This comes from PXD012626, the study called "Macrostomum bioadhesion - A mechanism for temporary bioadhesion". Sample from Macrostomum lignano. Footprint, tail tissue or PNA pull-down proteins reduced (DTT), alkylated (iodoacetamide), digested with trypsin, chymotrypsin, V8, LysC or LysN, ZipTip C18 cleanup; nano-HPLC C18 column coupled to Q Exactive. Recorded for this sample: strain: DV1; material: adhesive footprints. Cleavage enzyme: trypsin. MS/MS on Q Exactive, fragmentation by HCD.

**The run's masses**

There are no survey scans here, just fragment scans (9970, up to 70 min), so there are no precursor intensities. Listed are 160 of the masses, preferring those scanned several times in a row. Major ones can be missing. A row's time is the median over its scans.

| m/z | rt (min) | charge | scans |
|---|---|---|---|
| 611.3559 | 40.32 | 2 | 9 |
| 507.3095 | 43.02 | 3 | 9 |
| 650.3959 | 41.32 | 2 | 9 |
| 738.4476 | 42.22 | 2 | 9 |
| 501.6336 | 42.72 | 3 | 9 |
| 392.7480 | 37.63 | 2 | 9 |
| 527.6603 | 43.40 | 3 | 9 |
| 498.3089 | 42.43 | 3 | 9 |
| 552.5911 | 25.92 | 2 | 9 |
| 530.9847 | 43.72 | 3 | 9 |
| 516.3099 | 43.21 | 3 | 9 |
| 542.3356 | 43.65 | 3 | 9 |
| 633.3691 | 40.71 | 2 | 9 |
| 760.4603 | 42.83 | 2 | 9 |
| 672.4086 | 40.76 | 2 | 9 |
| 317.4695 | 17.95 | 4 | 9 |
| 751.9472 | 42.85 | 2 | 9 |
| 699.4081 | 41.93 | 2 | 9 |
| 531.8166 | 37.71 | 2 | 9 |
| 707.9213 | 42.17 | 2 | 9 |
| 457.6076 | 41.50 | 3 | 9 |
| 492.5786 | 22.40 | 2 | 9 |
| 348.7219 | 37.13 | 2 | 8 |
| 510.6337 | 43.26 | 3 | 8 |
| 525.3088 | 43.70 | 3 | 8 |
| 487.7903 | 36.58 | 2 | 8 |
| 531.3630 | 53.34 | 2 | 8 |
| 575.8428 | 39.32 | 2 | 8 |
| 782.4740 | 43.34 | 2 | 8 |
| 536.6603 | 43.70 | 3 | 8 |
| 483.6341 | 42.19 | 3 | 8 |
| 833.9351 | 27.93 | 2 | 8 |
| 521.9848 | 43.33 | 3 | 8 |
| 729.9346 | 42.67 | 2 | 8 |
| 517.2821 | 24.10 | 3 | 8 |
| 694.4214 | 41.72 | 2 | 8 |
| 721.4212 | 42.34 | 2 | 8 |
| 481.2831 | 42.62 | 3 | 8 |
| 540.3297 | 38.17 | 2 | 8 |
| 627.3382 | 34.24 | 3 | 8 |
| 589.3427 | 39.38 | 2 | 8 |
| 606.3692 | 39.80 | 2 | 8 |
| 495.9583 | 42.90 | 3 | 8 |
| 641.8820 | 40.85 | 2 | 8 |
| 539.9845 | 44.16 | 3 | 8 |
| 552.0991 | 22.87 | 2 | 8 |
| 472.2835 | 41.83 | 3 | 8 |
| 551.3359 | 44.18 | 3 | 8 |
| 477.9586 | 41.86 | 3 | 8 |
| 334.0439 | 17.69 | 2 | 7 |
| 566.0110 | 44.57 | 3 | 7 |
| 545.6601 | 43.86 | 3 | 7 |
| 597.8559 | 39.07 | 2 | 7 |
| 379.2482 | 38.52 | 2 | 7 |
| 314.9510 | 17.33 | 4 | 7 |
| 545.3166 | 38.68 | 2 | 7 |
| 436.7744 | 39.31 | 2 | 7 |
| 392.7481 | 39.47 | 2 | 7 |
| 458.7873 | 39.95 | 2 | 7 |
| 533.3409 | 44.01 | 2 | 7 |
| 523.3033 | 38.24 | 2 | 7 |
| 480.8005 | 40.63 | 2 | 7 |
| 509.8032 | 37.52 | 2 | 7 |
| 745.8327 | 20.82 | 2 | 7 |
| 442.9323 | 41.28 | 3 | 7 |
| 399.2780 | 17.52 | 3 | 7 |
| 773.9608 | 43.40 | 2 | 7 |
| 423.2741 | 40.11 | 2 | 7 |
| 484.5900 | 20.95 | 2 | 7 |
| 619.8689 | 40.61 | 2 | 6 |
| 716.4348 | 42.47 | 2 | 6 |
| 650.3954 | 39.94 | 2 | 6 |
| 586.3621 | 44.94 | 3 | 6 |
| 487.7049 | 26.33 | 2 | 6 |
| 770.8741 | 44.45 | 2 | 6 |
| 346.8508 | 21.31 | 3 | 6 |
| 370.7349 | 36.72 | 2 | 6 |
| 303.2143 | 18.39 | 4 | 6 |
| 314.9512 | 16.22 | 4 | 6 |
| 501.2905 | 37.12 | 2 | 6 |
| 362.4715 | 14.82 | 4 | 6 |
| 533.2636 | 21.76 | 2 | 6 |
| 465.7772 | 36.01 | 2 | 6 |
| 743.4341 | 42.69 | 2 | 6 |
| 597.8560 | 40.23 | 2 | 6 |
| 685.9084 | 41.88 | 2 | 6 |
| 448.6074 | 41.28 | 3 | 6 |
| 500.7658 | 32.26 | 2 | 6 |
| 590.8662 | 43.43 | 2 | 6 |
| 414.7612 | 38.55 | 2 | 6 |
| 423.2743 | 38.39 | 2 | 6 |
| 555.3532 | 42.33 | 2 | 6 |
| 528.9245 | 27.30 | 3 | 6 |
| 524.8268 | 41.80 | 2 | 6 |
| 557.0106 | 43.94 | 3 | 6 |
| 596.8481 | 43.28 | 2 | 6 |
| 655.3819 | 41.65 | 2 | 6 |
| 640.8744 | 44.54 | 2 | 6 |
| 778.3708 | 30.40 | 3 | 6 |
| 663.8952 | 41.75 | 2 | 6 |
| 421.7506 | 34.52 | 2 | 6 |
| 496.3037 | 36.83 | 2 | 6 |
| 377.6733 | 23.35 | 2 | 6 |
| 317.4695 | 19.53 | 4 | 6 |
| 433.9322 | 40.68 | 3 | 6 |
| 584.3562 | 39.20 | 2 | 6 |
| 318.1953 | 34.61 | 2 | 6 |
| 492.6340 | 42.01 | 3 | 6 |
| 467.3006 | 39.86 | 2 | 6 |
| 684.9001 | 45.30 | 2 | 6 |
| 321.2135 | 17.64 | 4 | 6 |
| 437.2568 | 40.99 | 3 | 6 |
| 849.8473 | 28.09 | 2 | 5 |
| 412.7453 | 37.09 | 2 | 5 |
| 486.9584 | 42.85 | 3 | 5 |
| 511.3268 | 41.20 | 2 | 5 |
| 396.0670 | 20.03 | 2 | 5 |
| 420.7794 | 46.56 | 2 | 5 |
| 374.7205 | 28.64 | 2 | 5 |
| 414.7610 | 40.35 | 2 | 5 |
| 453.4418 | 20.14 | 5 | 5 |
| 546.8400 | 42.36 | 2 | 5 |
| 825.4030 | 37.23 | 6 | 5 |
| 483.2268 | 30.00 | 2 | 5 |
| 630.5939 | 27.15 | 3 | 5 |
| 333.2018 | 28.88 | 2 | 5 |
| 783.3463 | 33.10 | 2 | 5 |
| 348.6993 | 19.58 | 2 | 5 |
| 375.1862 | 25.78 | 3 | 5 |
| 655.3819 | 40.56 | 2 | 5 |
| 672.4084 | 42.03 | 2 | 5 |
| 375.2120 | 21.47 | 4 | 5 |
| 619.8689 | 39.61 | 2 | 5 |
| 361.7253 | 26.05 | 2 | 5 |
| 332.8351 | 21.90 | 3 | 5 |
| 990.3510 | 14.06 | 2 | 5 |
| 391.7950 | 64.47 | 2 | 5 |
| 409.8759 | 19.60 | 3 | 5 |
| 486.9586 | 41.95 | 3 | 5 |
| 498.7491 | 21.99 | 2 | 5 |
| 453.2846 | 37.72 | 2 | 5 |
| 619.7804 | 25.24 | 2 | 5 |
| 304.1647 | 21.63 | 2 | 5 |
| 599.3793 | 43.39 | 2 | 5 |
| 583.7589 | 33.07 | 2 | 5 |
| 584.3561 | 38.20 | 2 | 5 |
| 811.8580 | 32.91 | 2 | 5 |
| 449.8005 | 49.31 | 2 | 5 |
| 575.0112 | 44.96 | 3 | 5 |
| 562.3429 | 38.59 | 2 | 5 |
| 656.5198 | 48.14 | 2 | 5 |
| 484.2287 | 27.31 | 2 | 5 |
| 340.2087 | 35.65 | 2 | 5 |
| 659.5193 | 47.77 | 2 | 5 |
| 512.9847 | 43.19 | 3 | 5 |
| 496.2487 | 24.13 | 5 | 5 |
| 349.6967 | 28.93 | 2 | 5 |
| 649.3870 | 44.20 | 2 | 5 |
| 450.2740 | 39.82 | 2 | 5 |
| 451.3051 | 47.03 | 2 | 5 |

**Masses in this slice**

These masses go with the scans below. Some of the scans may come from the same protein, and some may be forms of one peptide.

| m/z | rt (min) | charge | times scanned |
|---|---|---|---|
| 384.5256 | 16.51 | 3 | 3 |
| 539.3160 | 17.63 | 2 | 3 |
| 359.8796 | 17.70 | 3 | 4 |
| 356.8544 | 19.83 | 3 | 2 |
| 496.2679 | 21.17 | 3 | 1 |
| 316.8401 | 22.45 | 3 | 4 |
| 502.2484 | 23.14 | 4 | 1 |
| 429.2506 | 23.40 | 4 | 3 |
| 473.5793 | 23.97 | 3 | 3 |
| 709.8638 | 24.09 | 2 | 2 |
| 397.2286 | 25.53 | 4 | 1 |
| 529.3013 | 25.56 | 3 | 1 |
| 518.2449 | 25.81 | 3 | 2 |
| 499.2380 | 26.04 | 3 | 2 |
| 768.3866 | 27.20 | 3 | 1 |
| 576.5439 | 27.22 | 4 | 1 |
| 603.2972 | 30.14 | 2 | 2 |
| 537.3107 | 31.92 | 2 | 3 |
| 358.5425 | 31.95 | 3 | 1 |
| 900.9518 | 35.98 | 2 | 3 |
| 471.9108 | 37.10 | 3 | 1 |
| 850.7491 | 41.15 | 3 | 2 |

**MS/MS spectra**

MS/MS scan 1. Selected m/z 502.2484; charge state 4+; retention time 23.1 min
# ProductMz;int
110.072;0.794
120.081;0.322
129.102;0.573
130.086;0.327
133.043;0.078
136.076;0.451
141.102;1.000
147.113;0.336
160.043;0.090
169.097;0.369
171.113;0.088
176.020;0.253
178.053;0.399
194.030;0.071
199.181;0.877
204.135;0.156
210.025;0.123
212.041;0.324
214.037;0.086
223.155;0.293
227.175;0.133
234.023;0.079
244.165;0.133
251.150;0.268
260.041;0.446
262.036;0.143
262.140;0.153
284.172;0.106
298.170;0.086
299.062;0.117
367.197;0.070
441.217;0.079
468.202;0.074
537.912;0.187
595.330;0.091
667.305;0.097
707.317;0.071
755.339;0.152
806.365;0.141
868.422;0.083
Ranking:
1. IIPAPTC[+57.0215]HGTYKGENYGK (very likely)
Peak identities:
mz,ion
110.07,immonium H
129.10,y1-H2O
130.09,y1-NH3
133.04,immonium C(cam)
136.08,immonium Y
147.11,y1
199.18,a2
204.14,y2
227.18,b2
367.20,y3
537.91,y14³⁺
667.31,y6
707.32,y12²⁺
806.37,y14²⁺

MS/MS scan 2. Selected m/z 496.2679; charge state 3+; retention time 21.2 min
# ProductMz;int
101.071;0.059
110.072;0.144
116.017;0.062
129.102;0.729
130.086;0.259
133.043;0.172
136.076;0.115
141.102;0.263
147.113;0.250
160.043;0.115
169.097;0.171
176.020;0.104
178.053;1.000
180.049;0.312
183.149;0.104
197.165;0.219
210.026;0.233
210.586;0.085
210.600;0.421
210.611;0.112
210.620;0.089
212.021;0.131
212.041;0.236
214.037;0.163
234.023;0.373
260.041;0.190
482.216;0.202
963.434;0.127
Ranking:
1. KIIPAPTC[+57.0215]HGTYK picked at isotope +1 (toss-up)
Peak identities:
mz,ion
110.07,immonium H
129.10,y1-H2O
130.09,y1-NH3
133.04,immonium C(cam)
136.08,immonium Y
147.11,y1
482.22,y8²⁺
963.43,y8

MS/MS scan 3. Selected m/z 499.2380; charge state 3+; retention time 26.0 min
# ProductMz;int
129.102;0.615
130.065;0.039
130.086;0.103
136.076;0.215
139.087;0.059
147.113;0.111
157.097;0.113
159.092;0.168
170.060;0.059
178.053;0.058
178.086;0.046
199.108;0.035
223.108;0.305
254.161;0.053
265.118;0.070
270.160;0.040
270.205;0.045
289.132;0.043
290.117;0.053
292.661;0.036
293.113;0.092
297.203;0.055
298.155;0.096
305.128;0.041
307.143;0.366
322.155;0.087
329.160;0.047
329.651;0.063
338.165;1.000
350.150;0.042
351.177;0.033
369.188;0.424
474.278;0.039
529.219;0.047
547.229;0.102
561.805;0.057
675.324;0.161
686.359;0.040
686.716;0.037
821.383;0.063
Ranking:
1. KWYEVDPRDC[+57.0215]K (very likely)
Peak identities:
mz,ion
129.10,y1-H2O
130.09,y1-NH3
136.08,immonium Y
147.11,y1
159.09,immonium W
254.16,internal PR
265.12,internal YE-CO
289.13,y2-H2O
290.12,y2-NH3
293.11,internal YE
298.16,b2-NH3
307.14,y2
322.16,internal WY-CO
329.16,y5-H2O²⁺
329.65,y5-NH3²⁺
338.17,y5²⁺
350.15,internal WY
369.19,internal DPR
529.22,internal PRDC[+57.0215]
675.32,y5
821.38,b6

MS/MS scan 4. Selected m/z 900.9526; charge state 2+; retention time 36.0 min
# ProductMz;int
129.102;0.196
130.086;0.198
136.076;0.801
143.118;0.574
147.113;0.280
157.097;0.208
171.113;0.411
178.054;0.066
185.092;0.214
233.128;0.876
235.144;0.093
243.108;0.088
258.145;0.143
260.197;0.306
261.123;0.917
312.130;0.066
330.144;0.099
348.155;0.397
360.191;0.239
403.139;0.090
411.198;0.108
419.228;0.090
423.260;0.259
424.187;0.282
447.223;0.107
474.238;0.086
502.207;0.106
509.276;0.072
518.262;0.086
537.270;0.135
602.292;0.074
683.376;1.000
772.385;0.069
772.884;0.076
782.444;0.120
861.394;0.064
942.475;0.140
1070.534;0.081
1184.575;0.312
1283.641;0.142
Ranking:
1. AVSPYVNQC[+57.0215]VPYYLK (near certain)
Peak identities:
mz,ion
129.10,y1-H2O
130.09,y1-NH3
136.08,immonium Y
143.12,a2
147.11,y1
157.10,internal SP-CO
171.11,b2
185.09,internal SP
233.13,internal PY-CO
243.11,internal NQ
258.15,b3
260.20,y2
261.12,internal PY
330.14,internal SPY-H2O
348.16,internal SPY
360.19,internal PYV
403.14,internal NQC[+57.0215]
423.26,y3
424.19,internal PYY
447.22,internal VSPY
474.24,internal PYVN
502.21,internal VNQC[+57.0215]
518.26,b5
537.27,internal PYYL
602.29,internal PYVNQ
683.38,y5
772.39,y12²⁺
772.88,y12²⁺ M+1
782.44,y6
942.48,y7
1070.53,y8
1184.58,y9
1283.64,y10

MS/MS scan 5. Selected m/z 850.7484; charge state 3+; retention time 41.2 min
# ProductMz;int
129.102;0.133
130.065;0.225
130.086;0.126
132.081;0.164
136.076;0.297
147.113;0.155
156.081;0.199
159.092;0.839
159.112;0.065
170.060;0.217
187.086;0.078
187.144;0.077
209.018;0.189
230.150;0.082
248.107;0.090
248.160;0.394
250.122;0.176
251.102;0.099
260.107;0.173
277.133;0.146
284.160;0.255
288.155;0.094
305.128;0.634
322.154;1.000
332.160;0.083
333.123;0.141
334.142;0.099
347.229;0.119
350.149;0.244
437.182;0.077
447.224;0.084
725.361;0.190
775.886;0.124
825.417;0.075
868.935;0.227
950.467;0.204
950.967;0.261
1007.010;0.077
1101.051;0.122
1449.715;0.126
Ranking:
1. WYSTLYSVTPIFDRNAC[+57.0215]EVTK (near certain)
Peak identities:
mz,ion
129.10,y1-H2O
130.09,y1-NH3
136.08,immonium Y
147.11,y1
159.09,immonium W
230.15,y2-H2O
248.16,y2
251.10,internal YS
288.16,internal SVT
322.15,a2
347.23,y3
350.15,b2
437.18,b3
725.36,y12²⁺
775.89,y13²⁺
825.42,y14²⁺
868.94,y15²⁺
950.47,y16²⁺
950.97,y16²⁺ M+1
1007.01,y17²⁺
1101.05,y19²⁺
1449.72,y12

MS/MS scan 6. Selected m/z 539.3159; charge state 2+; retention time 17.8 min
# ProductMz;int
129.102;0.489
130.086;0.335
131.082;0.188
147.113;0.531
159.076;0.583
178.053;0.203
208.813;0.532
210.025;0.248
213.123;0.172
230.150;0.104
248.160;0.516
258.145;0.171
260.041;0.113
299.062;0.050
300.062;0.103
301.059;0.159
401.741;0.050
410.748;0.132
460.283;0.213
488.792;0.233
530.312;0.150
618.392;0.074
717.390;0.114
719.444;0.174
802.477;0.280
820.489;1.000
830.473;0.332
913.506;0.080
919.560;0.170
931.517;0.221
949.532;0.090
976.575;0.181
Ranking:
1. TGVTTRTITK (near certain)
Peak identities:
mz,ion
129.10,y1-H2O
130.09,y1-NH3
131.08,a2
147.11,y1
159.08,b2
230.15,a3
248.16,y2
258.15,b3
401.74,y7-H2O²⁺
410.75,y7²⁺
460.28,y8²⁺
488.79,y9²⁺
530.31,parent-H2O²⁺
618.39,y5
717.39,b7
719.44,y6
802.48,y7-H2O
820.49,y7
830.47,b8
913.51,b9-H2O
919.56,y8
931.52,b9
976.58,y9

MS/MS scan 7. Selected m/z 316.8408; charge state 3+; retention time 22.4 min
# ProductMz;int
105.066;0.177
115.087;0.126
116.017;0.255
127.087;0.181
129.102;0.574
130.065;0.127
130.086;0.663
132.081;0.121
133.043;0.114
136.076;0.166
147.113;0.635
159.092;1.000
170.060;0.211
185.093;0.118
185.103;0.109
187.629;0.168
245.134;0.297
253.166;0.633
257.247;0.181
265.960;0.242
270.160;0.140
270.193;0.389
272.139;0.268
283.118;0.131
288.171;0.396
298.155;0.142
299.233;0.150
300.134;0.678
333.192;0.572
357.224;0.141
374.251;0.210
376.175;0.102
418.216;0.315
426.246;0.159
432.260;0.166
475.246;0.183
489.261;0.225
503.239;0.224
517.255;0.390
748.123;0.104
Ranking:
1. LRSC[+57.0215]VWK (very likely)
Peak identities:
mz,ion
127.09,b2-NH3²⁺
129.10,y1-H2O
130.09,y1-NH3
133.04,immonium C(cam)
147.11,y1
159.09,immonium W
253.17,b2-NH3
270.19,b2
333.19,y2
357.22,b3
418.22,y6²⁺
432.26,y3
489.26,a4
503.24,internal RSC[+57.0215]V
517.26,b4

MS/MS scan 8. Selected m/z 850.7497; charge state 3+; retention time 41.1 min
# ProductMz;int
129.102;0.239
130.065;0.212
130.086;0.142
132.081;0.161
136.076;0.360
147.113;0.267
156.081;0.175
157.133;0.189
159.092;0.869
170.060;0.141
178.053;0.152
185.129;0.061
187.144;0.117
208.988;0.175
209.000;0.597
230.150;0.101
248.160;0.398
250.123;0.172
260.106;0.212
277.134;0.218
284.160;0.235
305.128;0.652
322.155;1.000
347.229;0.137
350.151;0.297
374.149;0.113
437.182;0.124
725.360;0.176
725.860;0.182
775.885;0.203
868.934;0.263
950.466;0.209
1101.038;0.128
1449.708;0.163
The same precursor as scan 5 and at about the same time. Shared peaks include scan 5's y2, y3, y12, y12²⁺, y13²⁺, y15²⁺, y16²⁺ and y19²⁺.
Ranking:
1. WYSTLYSVTPIFDRNAC[+57.0215]EVTK (very likely)
Peak identities:
mz,ion
129.10,y1-H2O
130.09,y1-NH3
136.08,immonium Y
147.11,y1
159.09,immonium W
230.15,y2-H2O
248.16,y2
322.16,a2
347.23,y3
350.15,b2
437.18,b3
725.36,y12²⁺
725.86,y12²⁺ M+1
775.89,y13²⁺
868.93,y15²⁺
950.47,y16²⁺
1101.04,y19²⁺
1449.71,y12

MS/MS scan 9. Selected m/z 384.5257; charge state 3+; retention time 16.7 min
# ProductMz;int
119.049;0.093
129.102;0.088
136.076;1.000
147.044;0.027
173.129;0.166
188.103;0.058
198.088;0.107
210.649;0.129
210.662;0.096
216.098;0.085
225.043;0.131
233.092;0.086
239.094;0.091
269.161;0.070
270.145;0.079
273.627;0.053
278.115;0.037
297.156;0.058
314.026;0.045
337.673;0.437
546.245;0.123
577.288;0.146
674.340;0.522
Ranking:
1. YNTVPGGRC[+57.0215]K (likely)
Peak identities:
mz,ion
129.10,y1-H2O
136.08,immonium Y
188.10,internal NT-CO
198.09,internal NT-H2O
216.10,internal NT
278.12,b2
337.67,y6²⁺
577.29,y5
674.34,y6

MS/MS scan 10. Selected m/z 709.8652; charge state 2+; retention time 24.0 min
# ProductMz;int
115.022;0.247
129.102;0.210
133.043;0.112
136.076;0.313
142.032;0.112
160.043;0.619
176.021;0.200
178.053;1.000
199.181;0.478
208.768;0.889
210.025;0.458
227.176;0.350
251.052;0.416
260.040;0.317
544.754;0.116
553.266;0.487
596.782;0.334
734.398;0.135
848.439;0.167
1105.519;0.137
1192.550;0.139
Ranking:
1. LLSPC[+57.0215]NASC[+57.0215]IRK (very likely)
Peak identities:
mz,ion
129.10,y1-H2O
133.04,immonium C(cam)
199.18,a2
227.18,b2
544.75,y9-NH3²⁺
553.27,y9²⁺
596.78,y10²⁺
734.40,y6
848.44,y7
1105.52,y9
1192.55,y10

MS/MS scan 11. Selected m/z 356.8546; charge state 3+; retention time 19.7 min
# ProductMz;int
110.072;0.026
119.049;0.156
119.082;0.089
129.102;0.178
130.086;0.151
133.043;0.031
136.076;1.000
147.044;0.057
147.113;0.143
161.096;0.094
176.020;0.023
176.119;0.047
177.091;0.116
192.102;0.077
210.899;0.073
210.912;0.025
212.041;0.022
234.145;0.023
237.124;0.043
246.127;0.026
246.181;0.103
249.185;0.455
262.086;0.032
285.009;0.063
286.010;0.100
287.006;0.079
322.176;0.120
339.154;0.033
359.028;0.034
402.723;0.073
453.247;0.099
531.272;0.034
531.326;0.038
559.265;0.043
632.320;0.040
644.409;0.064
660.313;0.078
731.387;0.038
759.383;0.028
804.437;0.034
Ranking:
1. YTC[+57.0215]IREVK (near certain)
Peak identities:
mz,ion
129.10,y1-H2O
130.09,y1-NH3
133.04,immonium C(cam)
136.08,immonium Y
147.11,y1
237.12,a2
246.18,y2
262.09,internal TC[+57.0215]
339.15,b5-NH3²⁺
402.72,y6²⁺
453.25,y7²⁺
531.27,internal TC[+57.0215]IR
531.33,y4
559.27,internal C[+57.0215]IRE
644.41,y5
804.44,y6

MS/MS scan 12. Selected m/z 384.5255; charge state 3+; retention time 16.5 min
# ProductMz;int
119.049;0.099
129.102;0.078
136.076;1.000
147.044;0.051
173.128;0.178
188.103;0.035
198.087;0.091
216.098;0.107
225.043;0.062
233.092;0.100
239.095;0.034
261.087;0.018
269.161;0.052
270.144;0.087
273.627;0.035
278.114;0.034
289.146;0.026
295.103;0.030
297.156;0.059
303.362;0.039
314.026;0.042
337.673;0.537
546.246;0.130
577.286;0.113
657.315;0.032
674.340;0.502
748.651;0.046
Ranking:
1. YNTVPGGRC[+57.0215]K (likely)
Peak identities:
mz,ion
129.10,y1-H2O
136.08,immonium Y
188.10,internal NT-CO
198.09,internal NT-H2O
216.10,internal NT
261.09,b2-NH3
278.11,b2
289.15,y5²⁺
337.67,y6²⁺
577.29,y5
657.32,y6-NH3
674.34,y6

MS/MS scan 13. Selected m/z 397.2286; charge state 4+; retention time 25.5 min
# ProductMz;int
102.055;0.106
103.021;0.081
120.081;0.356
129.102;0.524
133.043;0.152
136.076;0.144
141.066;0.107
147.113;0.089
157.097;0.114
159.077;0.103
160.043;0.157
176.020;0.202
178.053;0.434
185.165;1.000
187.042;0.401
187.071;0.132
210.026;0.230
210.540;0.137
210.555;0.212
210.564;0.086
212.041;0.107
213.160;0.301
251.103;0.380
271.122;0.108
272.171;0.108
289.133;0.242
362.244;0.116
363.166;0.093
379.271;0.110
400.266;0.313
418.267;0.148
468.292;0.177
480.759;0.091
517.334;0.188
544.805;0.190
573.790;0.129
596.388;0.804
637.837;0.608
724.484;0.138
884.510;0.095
Ranking:
1. VLVGEGFC[+57.0215]KPVPRK (near certain)
Peak identities:
mz,ion
102.06,immonium E
120.08,immonium F
129.10,y1-H2O
133.04,immonium C(cam)
147.11,y1
157.10,internal VG
159.08,internal GE-CO
185.17,a2
187.07,internal GE
213.16,b2
289.13,internal C[+57.0215]K
400.27,y3
544.81,y9²⁺
596.39,y5
637.84,y11²⁺
724.48,y6
884.51,y7

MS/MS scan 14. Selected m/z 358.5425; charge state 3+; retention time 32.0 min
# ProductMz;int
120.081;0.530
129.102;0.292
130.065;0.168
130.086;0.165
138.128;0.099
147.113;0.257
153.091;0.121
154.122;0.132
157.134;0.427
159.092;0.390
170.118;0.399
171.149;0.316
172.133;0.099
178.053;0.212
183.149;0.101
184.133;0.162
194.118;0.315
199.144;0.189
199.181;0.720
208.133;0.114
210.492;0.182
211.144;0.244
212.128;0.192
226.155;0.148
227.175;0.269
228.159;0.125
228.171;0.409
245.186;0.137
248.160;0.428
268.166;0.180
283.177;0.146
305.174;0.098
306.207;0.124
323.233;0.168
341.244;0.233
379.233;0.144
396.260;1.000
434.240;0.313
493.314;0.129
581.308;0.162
Ranking:
1. KPLGPFWTK (near certain)
Peak identities:
mz,ion
120.08,immonium F
129.10,y1-H2O
130.09,y1-NH3
147.11,y1
159.09,immonium W
226.16,b2
248.16,y2
268.17,internal PLG
379.23,b4-NH3
396.26,b4
434.24,y3
493.31,b5
581.31,y4

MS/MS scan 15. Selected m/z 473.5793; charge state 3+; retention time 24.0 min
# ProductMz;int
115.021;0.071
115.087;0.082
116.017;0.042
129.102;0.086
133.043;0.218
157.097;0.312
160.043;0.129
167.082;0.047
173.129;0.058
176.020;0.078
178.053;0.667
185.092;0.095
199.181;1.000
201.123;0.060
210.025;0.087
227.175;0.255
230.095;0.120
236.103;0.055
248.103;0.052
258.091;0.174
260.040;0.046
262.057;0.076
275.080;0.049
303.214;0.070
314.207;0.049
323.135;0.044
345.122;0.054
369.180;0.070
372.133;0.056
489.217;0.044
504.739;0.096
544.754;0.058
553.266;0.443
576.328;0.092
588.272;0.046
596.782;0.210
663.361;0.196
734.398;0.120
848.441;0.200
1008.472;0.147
The same neutral mass as scan 10, at another charge and at about the same time. Recurring here: that scan's b2, y6, y7, y9²⁺ and y10²⁺.
Ranking:
1. LLSPC[+57.0215]NASC[+57.0215]IRK (near certain)
Peak identities:
mz,ion
129.10,y1-H2O
133.04,immonium C(cam)
157.10,internal SP-CO
167.08,internal SP-H2O
173.13,internal LS-CO
185.09,internal SP
199.18,a2
201.12,internal LS
227.18,b2
230.10,internal PC[+57.0215]-CO
258.09,internal PC[+57.0215]
275.08,internal C[+57.0215]N
303.21,y2
314.21,b3
345.12,internal SPC[+57.0215]
369.18,y9³⁺
372.13,internal PC[+57.0215]N
504.74,y8²⁺
544.75,y9-NH3²⁺
553.27,y9²⁺
576.33,y4
588.27,y10-NH3²⁺
596.78,y10²⁺
663.36,y5
734.40,y6
848.44,y7
1008.47,y8

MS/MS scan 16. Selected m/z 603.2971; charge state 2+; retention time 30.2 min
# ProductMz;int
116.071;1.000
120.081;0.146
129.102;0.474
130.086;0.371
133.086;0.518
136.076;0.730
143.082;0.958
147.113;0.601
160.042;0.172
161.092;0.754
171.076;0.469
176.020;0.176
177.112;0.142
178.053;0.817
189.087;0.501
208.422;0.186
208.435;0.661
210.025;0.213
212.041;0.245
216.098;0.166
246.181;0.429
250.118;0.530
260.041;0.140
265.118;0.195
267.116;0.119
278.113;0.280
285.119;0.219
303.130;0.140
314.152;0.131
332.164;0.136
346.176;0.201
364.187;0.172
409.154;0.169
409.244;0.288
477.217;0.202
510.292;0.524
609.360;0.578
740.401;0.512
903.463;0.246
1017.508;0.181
Ranking:
1. STNYMVTYVK (near certain)
Peak identities:
mz,ion
129.10,y1-H2O
130.09,y1-NH3
136.08,immonium Y
147.11,y1
161.09,a2
171.08,b2-H2O
189.09,b2
216.10,internal TN
246.18,y2
250.12,internal NY-CO
265.12,internal TY
278.11,internal NY
285.12,b3-H2O
303.13,b3
314.15,internal MVT-H2O
332.16,internal MVT
346.18,internal VTY-H2O
364.19,internal VTY
409.15,internal NYM
409.24,y3
510.29,y4
609.36,y5
740.40,y6
903.46,y7
1017.51,y8

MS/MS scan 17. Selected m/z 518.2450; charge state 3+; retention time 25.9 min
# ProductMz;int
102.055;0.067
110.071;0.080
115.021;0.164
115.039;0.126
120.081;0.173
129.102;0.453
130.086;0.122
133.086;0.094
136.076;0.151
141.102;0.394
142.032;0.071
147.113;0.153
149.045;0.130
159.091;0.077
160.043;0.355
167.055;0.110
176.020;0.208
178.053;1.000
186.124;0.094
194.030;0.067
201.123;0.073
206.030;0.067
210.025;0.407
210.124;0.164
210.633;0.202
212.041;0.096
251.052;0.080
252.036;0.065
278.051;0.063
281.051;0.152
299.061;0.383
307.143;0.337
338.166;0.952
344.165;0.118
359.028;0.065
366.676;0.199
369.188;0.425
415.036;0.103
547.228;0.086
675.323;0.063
Ranking:
1. [+57.0215]-KWYEVDPRDC[+57.0215]K (long shot)
2. K[+57.0215]WYEVDPRDC[+57.0215]K (long shot)
3. KWYEVD[+57.0215]PRDC[+57.0215]K (long shot)
These differ only in where the modification sits.
Peak identities (first sequence):
mz,ion
102.06,immonium E
129.10,y1-H2O
130.09,y1-NH3
136.08,immonium Y
147.11,y1
159.09,immonium W
186.12,b1
307.14,y2
338.17,y5²⁺
369.19,internal DPR
675.32,y5

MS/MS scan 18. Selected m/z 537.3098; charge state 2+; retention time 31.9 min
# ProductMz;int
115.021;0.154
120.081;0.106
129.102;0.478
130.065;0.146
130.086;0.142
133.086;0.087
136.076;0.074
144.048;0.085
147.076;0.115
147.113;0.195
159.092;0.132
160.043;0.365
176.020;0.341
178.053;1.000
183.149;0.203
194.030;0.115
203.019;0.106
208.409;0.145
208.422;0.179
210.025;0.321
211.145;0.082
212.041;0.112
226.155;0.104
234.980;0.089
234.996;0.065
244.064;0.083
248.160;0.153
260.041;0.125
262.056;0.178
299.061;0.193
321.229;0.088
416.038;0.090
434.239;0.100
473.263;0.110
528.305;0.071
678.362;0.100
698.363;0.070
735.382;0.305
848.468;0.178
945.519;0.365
Same neutral mass as scan 14, in a different charge state and at about the same time. Recurring here: scan 14's b2, y1, y2 and y3.
Ranking:
1. KPLGPFWTK (near certain)
Peak identities:
mz,ion
120.08,immonium F
129.10,y1-H2O
130.09,y1-NH3
147.11,y1
159.09,immonium W
226.16,b2
248.16,y2
321.23,b3-H2O
434.24,y3
473.26,y8²⁺
528.31,parent-H2O²⁺
678.36,y5
698.36,internal PLGPFW
735.38,y6
848.47,y7
945.52,y8

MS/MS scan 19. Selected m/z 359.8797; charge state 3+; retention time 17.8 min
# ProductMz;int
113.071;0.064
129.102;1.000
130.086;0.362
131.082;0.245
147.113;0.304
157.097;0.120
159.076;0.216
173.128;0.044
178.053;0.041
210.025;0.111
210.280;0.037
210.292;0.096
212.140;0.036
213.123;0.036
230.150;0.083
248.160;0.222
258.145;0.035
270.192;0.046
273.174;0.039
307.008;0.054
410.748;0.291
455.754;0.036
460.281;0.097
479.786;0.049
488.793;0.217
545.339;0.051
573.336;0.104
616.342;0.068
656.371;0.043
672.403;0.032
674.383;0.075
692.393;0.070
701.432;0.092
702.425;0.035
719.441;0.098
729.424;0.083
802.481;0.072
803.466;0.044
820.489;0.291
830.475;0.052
Same neutral mass as scan 6, in a different charge state and at about the same time. Shared peaks include that scan's b8, y1, y2, y6, y7, y7²⁺, y8²⁺ and y9²⁺.
Ranking:
1. TGVTTRTITK (near certain)
Peak identities:
mz,ion
129.10,y1-H2O
130.09,y1-NH3
131.08,a2
147.11,y1
157.10,internal GV
159.08,b2
230.15,a3
248.16,y2
258.15,b3
410.75,y7²⁺
460.28,y8²⁺
479.79,y9-H2O²⁺
488.79,y9²⁺
616.34,b6
701.43,y6-H2O
719.44,y6
802.48,y7-H2O
803.47,y7-NH3
820.49,y7
830.48,b8

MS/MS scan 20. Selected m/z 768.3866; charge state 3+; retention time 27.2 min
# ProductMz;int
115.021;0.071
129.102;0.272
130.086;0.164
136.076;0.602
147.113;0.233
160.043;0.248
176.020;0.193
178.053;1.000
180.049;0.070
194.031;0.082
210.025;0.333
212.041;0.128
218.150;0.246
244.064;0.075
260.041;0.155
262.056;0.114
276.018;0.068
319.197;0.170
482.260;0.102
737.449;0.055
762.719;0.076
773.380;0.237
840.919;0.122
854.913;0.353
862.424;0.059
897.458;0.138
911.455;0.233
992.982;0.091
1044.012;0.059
Ranking:
1. RC[+57.0215]NTRTNQIVTSNYIYTAK (very likely)
Peak identities:
mz,ion
129.10,y1-H2O
130.09,y1-NH3
136.08,immonium Y
147.11,y1
218.15,y2
319.20,y3
482.26,y4
762.72,parent-NH3³⁺
773.38,b13²⁺
854.91,b14²⁺
911.46,b15²⁺
992.98,b16²⁺

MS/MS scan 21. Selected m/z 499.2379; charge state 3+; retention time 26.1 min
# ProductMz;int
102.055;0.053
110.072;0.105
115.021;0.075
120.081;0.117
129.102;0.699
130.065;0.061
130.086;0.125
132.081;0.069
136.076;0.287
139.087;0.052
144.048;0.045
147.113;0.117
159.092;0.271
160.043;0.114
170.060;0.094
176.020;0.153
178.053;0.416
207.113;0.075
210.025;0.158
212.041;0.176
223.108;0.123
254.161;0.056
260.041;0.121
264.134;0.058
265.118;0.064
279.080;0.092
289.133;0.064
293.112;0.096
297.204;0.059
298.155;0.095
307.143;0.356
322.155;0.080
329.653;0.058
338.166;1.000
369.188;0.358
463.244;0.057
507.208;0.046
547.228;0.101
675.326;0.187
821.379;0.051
Same precursor as scan 3 and at about the same time. The peaks in common include that scan's b6, y1, y2, y5 and y5²⁺.
Ranking:
1. KWYEVDPRDC[+57.0215]K (very likely)
Peak identities:
mz,ion
102.06,immonium E
129.10,y1-H2O
130.09,y1-NH3
136.08,immonium Y
147.11,y1
159.09,immonium W
289.13,y2-H2O
298.16,b2-NH3
307.14,y2
329.65,y5-NH3²⁺
338.17,y5²⁺
369.19,internal DPR
507.21,internal YEVD
675.33,y5
821.38,b6

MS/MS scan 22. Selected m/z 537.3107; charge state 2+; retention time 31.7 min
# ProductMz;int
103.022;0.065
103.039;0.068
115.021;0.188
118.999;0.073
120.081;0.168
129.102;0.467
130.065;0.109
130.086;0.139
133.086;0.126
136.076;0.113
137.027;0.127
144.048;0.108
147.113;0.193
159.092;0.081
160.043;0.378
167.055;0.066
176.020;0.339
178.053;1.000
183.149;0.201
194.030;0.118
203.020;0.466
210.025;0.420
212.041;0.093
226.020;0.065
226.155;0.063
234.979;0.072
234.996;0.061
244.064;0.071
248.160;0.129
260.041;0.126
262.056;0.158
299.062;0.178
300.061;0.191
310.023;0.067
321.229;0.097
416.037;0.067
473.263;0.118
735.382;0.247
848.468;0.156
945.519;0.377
The same neutral mass as scan 14, at another charge and at about the same time. Shared peaks include that scan's b2, y1 and y2.
Ranking:
1. KPLGPFWTK (near certain)
Peak identities:
mz,ion
120.08,immonium F
129.10,y1-H2O
130.09,y1-NH3
147.11,y1
159.09,immonium W
226.16,b2
248.16,y2
321.23,b3-H2O
473.26,y8²⁺
735.38,y6
848.47,y7
945.52,y8

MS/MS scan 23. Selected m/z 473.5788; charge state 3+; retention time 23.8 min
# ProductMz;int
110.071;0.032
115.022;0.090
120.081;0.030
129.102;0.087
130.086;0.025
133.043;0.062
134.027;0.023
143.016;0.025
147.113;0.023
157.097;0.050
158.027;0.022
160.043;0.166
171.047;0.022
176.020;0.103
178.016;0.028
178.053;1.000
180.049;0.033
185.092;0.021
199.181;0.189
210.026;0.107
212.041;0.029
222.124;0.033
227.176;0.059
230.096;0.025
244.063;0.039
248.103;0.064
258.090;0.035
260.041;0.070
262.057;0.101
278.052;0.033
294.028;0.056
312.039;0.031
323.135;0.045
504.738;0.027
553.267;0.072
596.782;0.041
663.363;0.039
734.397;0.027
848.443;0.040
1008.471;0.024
The same neutral mass as scan 10, at another charge and at about the same time. The peaks in common include scan 10's b2, y6, y7, y9²⁺ and y10²⁺.
Ranking:
1. LLSPC[+57.0215]NASC[+57.0215]IRK (near certain)
Peak identities:
mz,ion
129.10,y1-H2O
130.09,y1-NH3
133.04,immonium C(cam)
147.11,y1
199.18,a2
227.18,b2
504.74,y8²⁺
553.27,y9²⁺
596.78,y10²⁺
663.36,y5
734.40,y6
848.44,y7
1008.47,y8

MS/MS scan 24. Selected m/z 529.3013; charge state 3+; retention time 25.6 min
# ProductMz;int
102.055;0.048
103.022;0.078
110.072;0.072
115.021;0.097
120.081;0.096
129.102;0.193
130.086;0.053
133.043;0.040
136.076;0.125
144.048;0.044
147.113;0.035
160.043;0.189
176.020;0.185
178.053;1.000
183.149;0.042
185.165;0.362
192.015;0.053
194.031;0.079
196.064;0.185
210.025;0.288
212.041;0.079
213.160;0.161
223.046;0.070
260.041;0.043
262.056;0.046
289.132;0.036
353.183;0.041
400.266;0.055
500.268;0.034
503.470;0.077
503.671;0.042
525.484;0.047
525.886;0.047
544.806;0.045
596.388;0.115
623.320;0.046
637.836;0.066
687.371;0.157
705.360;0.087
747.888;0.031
Same neutral mass as scan 13, in a different charge state and at about the same time. Shared peaks include scan 13's b2, y1, y3, y5, y9²⁺ and y11²⁺.
Ranking:
1. VLVGEGFC[+57.0215]KPVPRK (very likely)
Peak identities:
mz,ion
102.06,immonium E
120.08,immonium F
129.10,y1-H2O
130.09,y1-NH3
133.04,immonium C(cam)
147.11,y1
185.17,a2
213.16,b2
400.27,y3
544.81,y9²⁺
596.39,y5
637.84,y11²⁺
687.37,y12²⁺

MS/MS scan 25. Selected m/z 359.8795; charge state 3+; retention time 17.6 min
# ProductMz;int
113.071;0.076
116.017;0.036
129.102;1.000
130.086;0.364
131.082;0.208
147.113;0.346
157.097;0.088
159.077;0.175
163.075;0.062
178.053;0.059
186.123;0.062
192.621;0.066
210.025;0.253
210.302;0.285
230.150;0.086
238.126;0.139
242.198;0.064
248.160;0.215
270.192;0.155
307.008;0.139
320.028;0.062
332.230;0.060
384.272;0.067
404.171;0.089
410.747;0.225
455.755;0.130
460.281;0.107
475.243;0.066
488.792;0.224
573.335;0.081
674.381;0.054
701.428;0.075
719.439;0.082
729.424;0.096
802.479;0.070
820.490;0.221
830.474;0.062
Same neutral mass as scan 6, in a different charge state and at about the same time. Recurring here: scan 6's b8, y1, y2, y6, y7, y7²⁺, y8²⁺ and y9²⁺.
Ranking:
1. TGVTTRTITK (near certain)
Peak identities:
mz,ion
129.10,y1-H2O
130.09,y1-NH3
131.08,a2
147.11,y1
157.10,internal GV
159.08,b2
230.15,a3
248.16,y2
410.75,y7²⁺
460.28,y8²⁺
488.79,y9²⁺
701.43,y6-H2O
719.44,y6
802.48,y7-H2O
820.49,y7
830.47,b8

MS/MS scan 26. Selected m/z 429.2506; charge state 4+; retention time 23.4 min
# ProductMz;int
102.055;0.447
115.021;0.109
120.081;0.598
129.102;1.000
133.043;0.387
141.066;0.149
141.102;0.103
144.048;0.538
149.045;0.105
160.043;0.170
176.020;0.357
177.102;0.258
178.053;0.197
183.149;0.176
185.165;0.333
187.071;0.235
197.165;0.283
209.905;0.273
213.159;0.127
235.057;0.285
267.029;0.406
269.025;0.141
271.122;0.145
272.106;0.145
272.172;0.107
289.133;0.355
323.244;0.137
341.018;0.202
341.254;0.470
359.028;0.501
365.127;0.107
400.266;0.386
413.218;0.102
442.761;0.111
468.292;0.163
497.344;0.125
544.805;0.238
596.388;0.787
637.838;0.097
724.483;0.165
Relative to scan 13, the neutral mass is about 128.09 Da heavier. The peaks in common include that scan's y3, y5, y6, y9²⁺ and y11²⁺. Shifted by that mass: that scan's b2 to 341.25 (b3 here).
Ranking:
1. KVLVGEGFC[+57.0215]KPVPRK (near certain)
Peak identities:
mz,ion
102.06,immonium E
120.08,immonium F
129.10,y1-H2O
133.04,immonium C(cam)
323.24,b3-H2O
341.25,b3
365.13,internal GFC[+57.0215]
400.27,y3
442.76,y7²⁺
497.34,b5
544.81,y9²⁺
596.39,y5
637.84,y11²⁺
724.48,y6

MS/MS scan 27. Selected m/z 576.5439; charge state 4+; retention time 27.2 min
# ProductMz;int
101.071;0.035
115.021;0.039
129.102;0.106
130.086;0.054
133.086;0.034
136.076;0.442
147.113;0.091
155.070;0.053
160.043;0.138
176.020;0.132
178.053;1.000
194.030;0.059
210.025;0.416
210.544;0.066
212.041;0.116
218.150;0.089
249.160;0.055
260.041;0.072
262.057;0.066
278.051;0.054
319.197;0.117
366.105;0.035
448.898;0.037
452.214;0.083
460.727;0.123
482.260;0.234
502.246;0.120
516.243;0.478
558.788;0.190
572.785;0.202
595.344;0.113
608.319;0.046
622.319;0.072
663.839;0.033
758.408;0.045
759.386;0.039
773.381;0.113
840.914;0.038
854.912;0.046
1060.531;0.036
The same neutral mass as scan 20, at another charge and at about the same time. Shared peaks include scan 20's b13²⁺, b14²⁺, y1, y2, y3 and y4.
Ranking:
1. RC[+57.0215]NTRTNQIVTSNYIYTAK (near certain)
Peak identities:
mz,ion
101.07,immonium Q
129.10,y1-H2O
130.09,y1-NH3
136.08,immonium Y
147.11,y1
218.15,y2
319.20,y3
448.90,b11³⁺
452.21,b7²⁺
482.26,y4
516.24,b8²⁺
572.79,b9²⁺
595.34,y5
622.32,b10²⁺
663.84,b11-H2O²⁺
758.41,y6
773.38,b13²⁺
854.91,b14²⁺
1060.53,y9

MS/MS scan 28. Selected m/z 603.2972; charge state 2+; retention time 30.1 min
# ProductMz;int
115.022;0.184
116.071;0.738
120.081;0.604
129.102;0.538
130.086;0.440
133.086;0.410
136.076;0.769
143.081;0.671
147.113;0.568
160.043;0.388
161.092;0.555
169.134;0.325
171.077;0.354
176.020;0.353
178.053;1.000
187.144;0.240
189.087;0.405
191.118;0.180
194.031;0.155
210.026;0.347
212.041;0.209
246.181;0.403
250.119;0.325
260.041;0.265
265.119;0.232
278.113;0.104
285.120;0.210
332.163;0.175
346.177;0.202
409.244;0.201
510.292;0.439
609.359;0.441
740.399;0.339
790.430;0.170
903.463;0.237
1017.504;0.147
Same precursor as scan 16 and at about the same time. The peaks in common include that scan's y1, y2, y3, y4, y5, y6, y7 and y8.
Ranking:
1. STNYMVTYVK (near certain)
Peak identities:
mz,ion
129.10,y1-H2O
130.09,y1-NH3
136.08,immonium Y
147.11,y1
161.09,a2
171.08,b2-H2O
189.09,b2
246.18,y2
250.12,internal NY-CO
265.12,internal TY
278.11,internal NY
285.12,b3-H2O
332.16,internal MVT
409.24,y3
510.29,y4
609.36,y5
740.40,y6
903.46,y7
1017.50,y8

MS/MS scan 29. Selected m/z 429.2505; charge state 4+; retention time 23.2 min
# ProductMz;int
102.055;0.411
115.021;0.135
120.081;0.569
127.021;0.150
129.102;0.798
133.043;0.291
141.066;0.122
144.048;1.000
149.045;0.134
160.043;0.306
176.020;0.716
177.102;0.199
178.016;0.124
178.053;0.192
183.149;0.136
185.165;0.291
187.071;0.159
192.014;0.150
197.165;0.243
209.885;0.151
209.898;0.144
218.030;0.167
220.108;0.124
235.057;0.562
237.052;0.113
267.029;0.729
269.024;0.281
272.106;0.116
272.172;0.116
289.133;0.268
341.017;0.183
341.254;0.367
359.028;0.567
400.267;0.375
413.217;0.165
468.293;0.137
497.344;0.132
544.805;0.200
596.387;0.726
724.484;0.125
The same precursor as scan 26 and at about the same time. The peaks in common include scan 26's b3, b5, y3, y5, y6 and y9²⁺.
Ranking:
1. KVLVGEGFC[+57.0215]KPVPRK (very likely)
Peak identities:
mz,ion
102.06,immonium E
120.08,immonium F
129.10,y1-H2O
133.04,immonium C(cam)
341.25,b3
400.27,y3
497.34,b5
544.81,y9²⁺
596.39,y5
724.48,y6

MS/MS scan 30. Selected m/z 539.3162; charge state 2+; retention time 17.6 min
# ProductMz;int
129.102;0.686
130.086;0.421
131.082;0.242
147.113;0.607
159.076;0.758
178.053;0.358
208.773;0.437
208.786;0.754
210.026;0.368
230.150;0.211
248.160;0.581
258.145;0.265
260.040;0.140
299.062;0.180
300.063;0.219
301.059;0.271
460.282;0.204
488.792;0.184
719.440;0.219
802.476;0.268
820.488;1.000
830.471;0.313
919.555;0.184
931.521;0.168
Same neutral mass as scan 19, at another charge and at about the same time. Recurring here: scan 19's b3, b8, y1, y2, y6, y7, y8²⁺ and y9²⁺.
Ranking:
1. TGVTTRTITK (near certain)
Peak identities:
mz,ion
129.10,y1-H2O
130.09,y1-NH3
131.08,a2
147.11,y1
159.08,b2
230.15,a3
248.16,y2
258.15,b3
460.28,y8²⁺
488.79,y9²⁺
719.44,y6
802.48,y7-H2O
820.49,y7
830.47,b8
919.56,y8
931.52,b9

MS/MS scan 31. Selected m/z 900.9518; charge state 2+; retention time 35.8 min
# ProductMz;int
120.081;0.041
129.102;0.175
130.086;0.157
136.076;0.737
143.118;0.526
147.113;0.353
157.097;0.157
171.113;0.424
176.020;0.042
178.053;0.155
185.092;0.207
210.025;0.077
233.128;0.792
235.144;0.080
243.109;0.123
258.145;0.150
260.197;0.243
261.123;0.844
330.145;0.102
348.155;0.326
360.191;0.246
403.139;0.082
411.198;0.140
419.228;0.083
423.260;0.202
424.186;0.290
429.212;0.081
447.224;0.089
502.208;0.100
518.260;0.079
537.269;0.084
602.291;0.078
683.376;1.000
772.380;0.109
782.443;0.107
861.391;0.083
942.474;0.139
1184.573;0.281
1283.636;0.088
Same precursor as scan 4 and at about the same time. Recurring here: scan 4's y2, y3, y5, y6, y7, y9, y10 and y12²⁺.
Ranking:
1. AVSPYVNQC[+57.0215]VPYYLK (near certain)
Peak identities:
mz,ion
129.10,y1-H2O
130.09,y1-NH3
136.08,immonium Y
143.12,a2
147.11,y1
157.10,internal SP-CO
171.11,b2
185.09,internal SP
233.13,internal PY-CO
243.11,internal NQ
258.15,b3
260.20,y2
261.12,internal PY
330.15,internal SPY-H2O
348.16,internal SPY
360.19,internal PYV
403.14,internal NQC[+57.0215]
423.26,y3
424.19,internal PYY
447.22,internal VSPY
502.21,internal VNQC[+57.0215]
518.26,b5
537.27,internal PYYL
602.29,internal PYVNQ
683.38,y5
772.38,y12²⁺
782.44,y6
942.47,y7
1184.57,y9
1283.64,y10

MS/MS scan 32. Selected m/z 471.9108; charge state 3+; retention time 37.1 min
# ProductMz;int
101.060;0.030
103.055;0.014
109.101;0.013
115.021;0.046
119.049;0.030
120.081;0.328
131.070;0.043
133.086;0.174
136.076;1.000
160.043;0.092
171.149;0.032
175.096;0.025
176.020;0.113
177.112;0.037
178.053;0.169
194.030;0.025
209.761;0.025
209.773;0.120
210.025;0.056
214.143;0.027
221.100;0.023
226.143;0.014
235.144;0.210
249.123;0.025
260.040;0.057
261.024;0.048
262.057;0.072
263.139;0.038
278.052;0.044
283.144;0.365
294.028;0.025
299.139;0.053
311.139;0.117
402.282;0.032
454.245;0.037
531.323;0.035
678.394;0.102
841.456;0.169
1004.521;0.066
Ranking:
1. VYFYYFERVK (very likely)
Peak identities:
mz,ion
120.08,immonium F
136.08,immonium Y
235.14,a2
263.14,b2
283.14,internal YF-CO
311.14,internal YF
402.28,y3
531.32,y4
678.39,y5
841.46,y6
1004.52,y7

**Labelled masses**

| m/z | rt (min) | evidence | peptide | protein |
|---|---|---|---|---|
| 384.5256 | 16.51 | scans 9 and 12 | YNTVPGGRC[+57.0215]K (uncertain) | GON domain-containing protein (A0A1I8G1P9), if the peptide is right |
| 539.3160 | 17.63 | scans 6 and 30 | TGVTTRTITK | GON domain-containing protein (A0A1I8G1P9) |
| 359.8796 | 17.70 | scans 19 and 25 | TGVTTRTITK | GON domain-containing protein (A0A1I8G1P9) |
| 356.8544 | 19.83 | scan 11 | YTC[+57.0215]IREVK | GON domain-containing protein (A0A1I8G1P9) |
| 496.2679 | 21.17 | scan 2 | KIIPAPTC[+57.0215]HGTYK picked at isotope +1 (uncertain) | GON domain-containing protein (A0A1I8G1P9), if the peptide is right |
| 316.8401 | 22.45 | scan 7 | LRSC[+57.0215]VWK | GON domain-containing protein (A0A1I8G1P9) |
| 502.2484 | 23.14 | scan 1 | IIPAPTC[+57.0215]HGTYKGENYGK | GON domain-containing protein (A0A1I8G1P9) |
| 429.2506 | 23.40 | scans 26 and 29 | KVLVGEGFC[+57.0215]KPVPRK | GON domain-containing protein (A0A1I8G1P9) |
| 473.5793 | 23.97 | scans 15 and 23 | LLSPC[+57.0215]NASC[+57.0215]IRK | GON domain-containing protein (A0A1I8G1P9) |
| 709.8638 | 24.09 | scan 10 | LLSPC[+57.0215]NASC[+57.0215]IRK | GON domain-containing protein (A0A1I8G1P9) |
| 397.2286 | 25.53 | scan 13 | VLVGEGFC[+57.0215]KPVPRK | GON domain-containing protein (A0A1I8G1P9) |
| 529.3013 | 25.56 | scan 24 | VLVGEGFC[+57.0215]KPVPRK | GON domain-containing protein (A0A1I8G1P9) |
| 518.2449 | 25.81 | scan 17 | [+57.0215]-KWYEVDPRDC[+57.0215]K (only a guess) | GON domain-containing protein (A0A1I8G1P9), if the peptide is right |
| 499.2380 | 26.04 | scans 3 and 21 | KWYEVDPRDC[+57.0215]K | GON domain-containing protein (A0A1I8G1P9) |
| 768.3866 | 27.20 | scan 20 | RC[+57.0215]NTRTNQIVTSNYIYTAK | GON domain-containing protein (A0A1I8G1P9) |
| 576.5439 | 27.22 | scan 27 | RC[+57.0215]NTRTNQIVTSNYIYTAK | GON domain-containing protein (A0A1I8G1P9) |
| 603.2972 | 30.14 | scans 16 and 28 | STNYMVTYVK | GON domain-containing protein (A0A1I8G1P9) |
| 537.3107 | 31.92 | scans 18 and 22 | KPLGPFWTK | GON domain-containing protein (A0A1I8G1P9) |
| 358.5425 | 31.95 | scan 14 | KPLGPFWTK | GON domain-containing protein (A0A1I8G1P9) |
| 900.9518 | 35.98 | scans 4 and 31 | AVSPYVNQC[+57.0215]VPYYLK | GON domain-containing protein (A0A1I8G1P9) |
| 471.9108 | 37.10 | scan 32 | VYFYYFERVK | GON domain-containing protein (A0A1I8G1P9) |
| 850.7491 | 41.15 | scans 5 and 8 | WYSTLYSVTPIFDRNAC[+57.0215]EVTK | GON domain-containing protein (A0A1I8G1P9) |

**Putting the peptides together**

- Scans 1, 3, 4, 5, 6, 7, 8, 10, 11, 13, 14, 15, 16, 18, 19, 20, 21, 22, 23, 24, 25, 26, 27, 28, 29, 30, 31 and 32: 14 peptides of GON domain-containing protein (A0A1I8G1P9). These scans cover residues 588-602, 762-786, 788-805, 844-852, 860-869, 1005-1023, 1107-1127, 1144-1155, 1234-1241, 1377-1383 and 1413-1433 of its 4800 residues. Scans 2, 9, 12 and 17 may belong here too.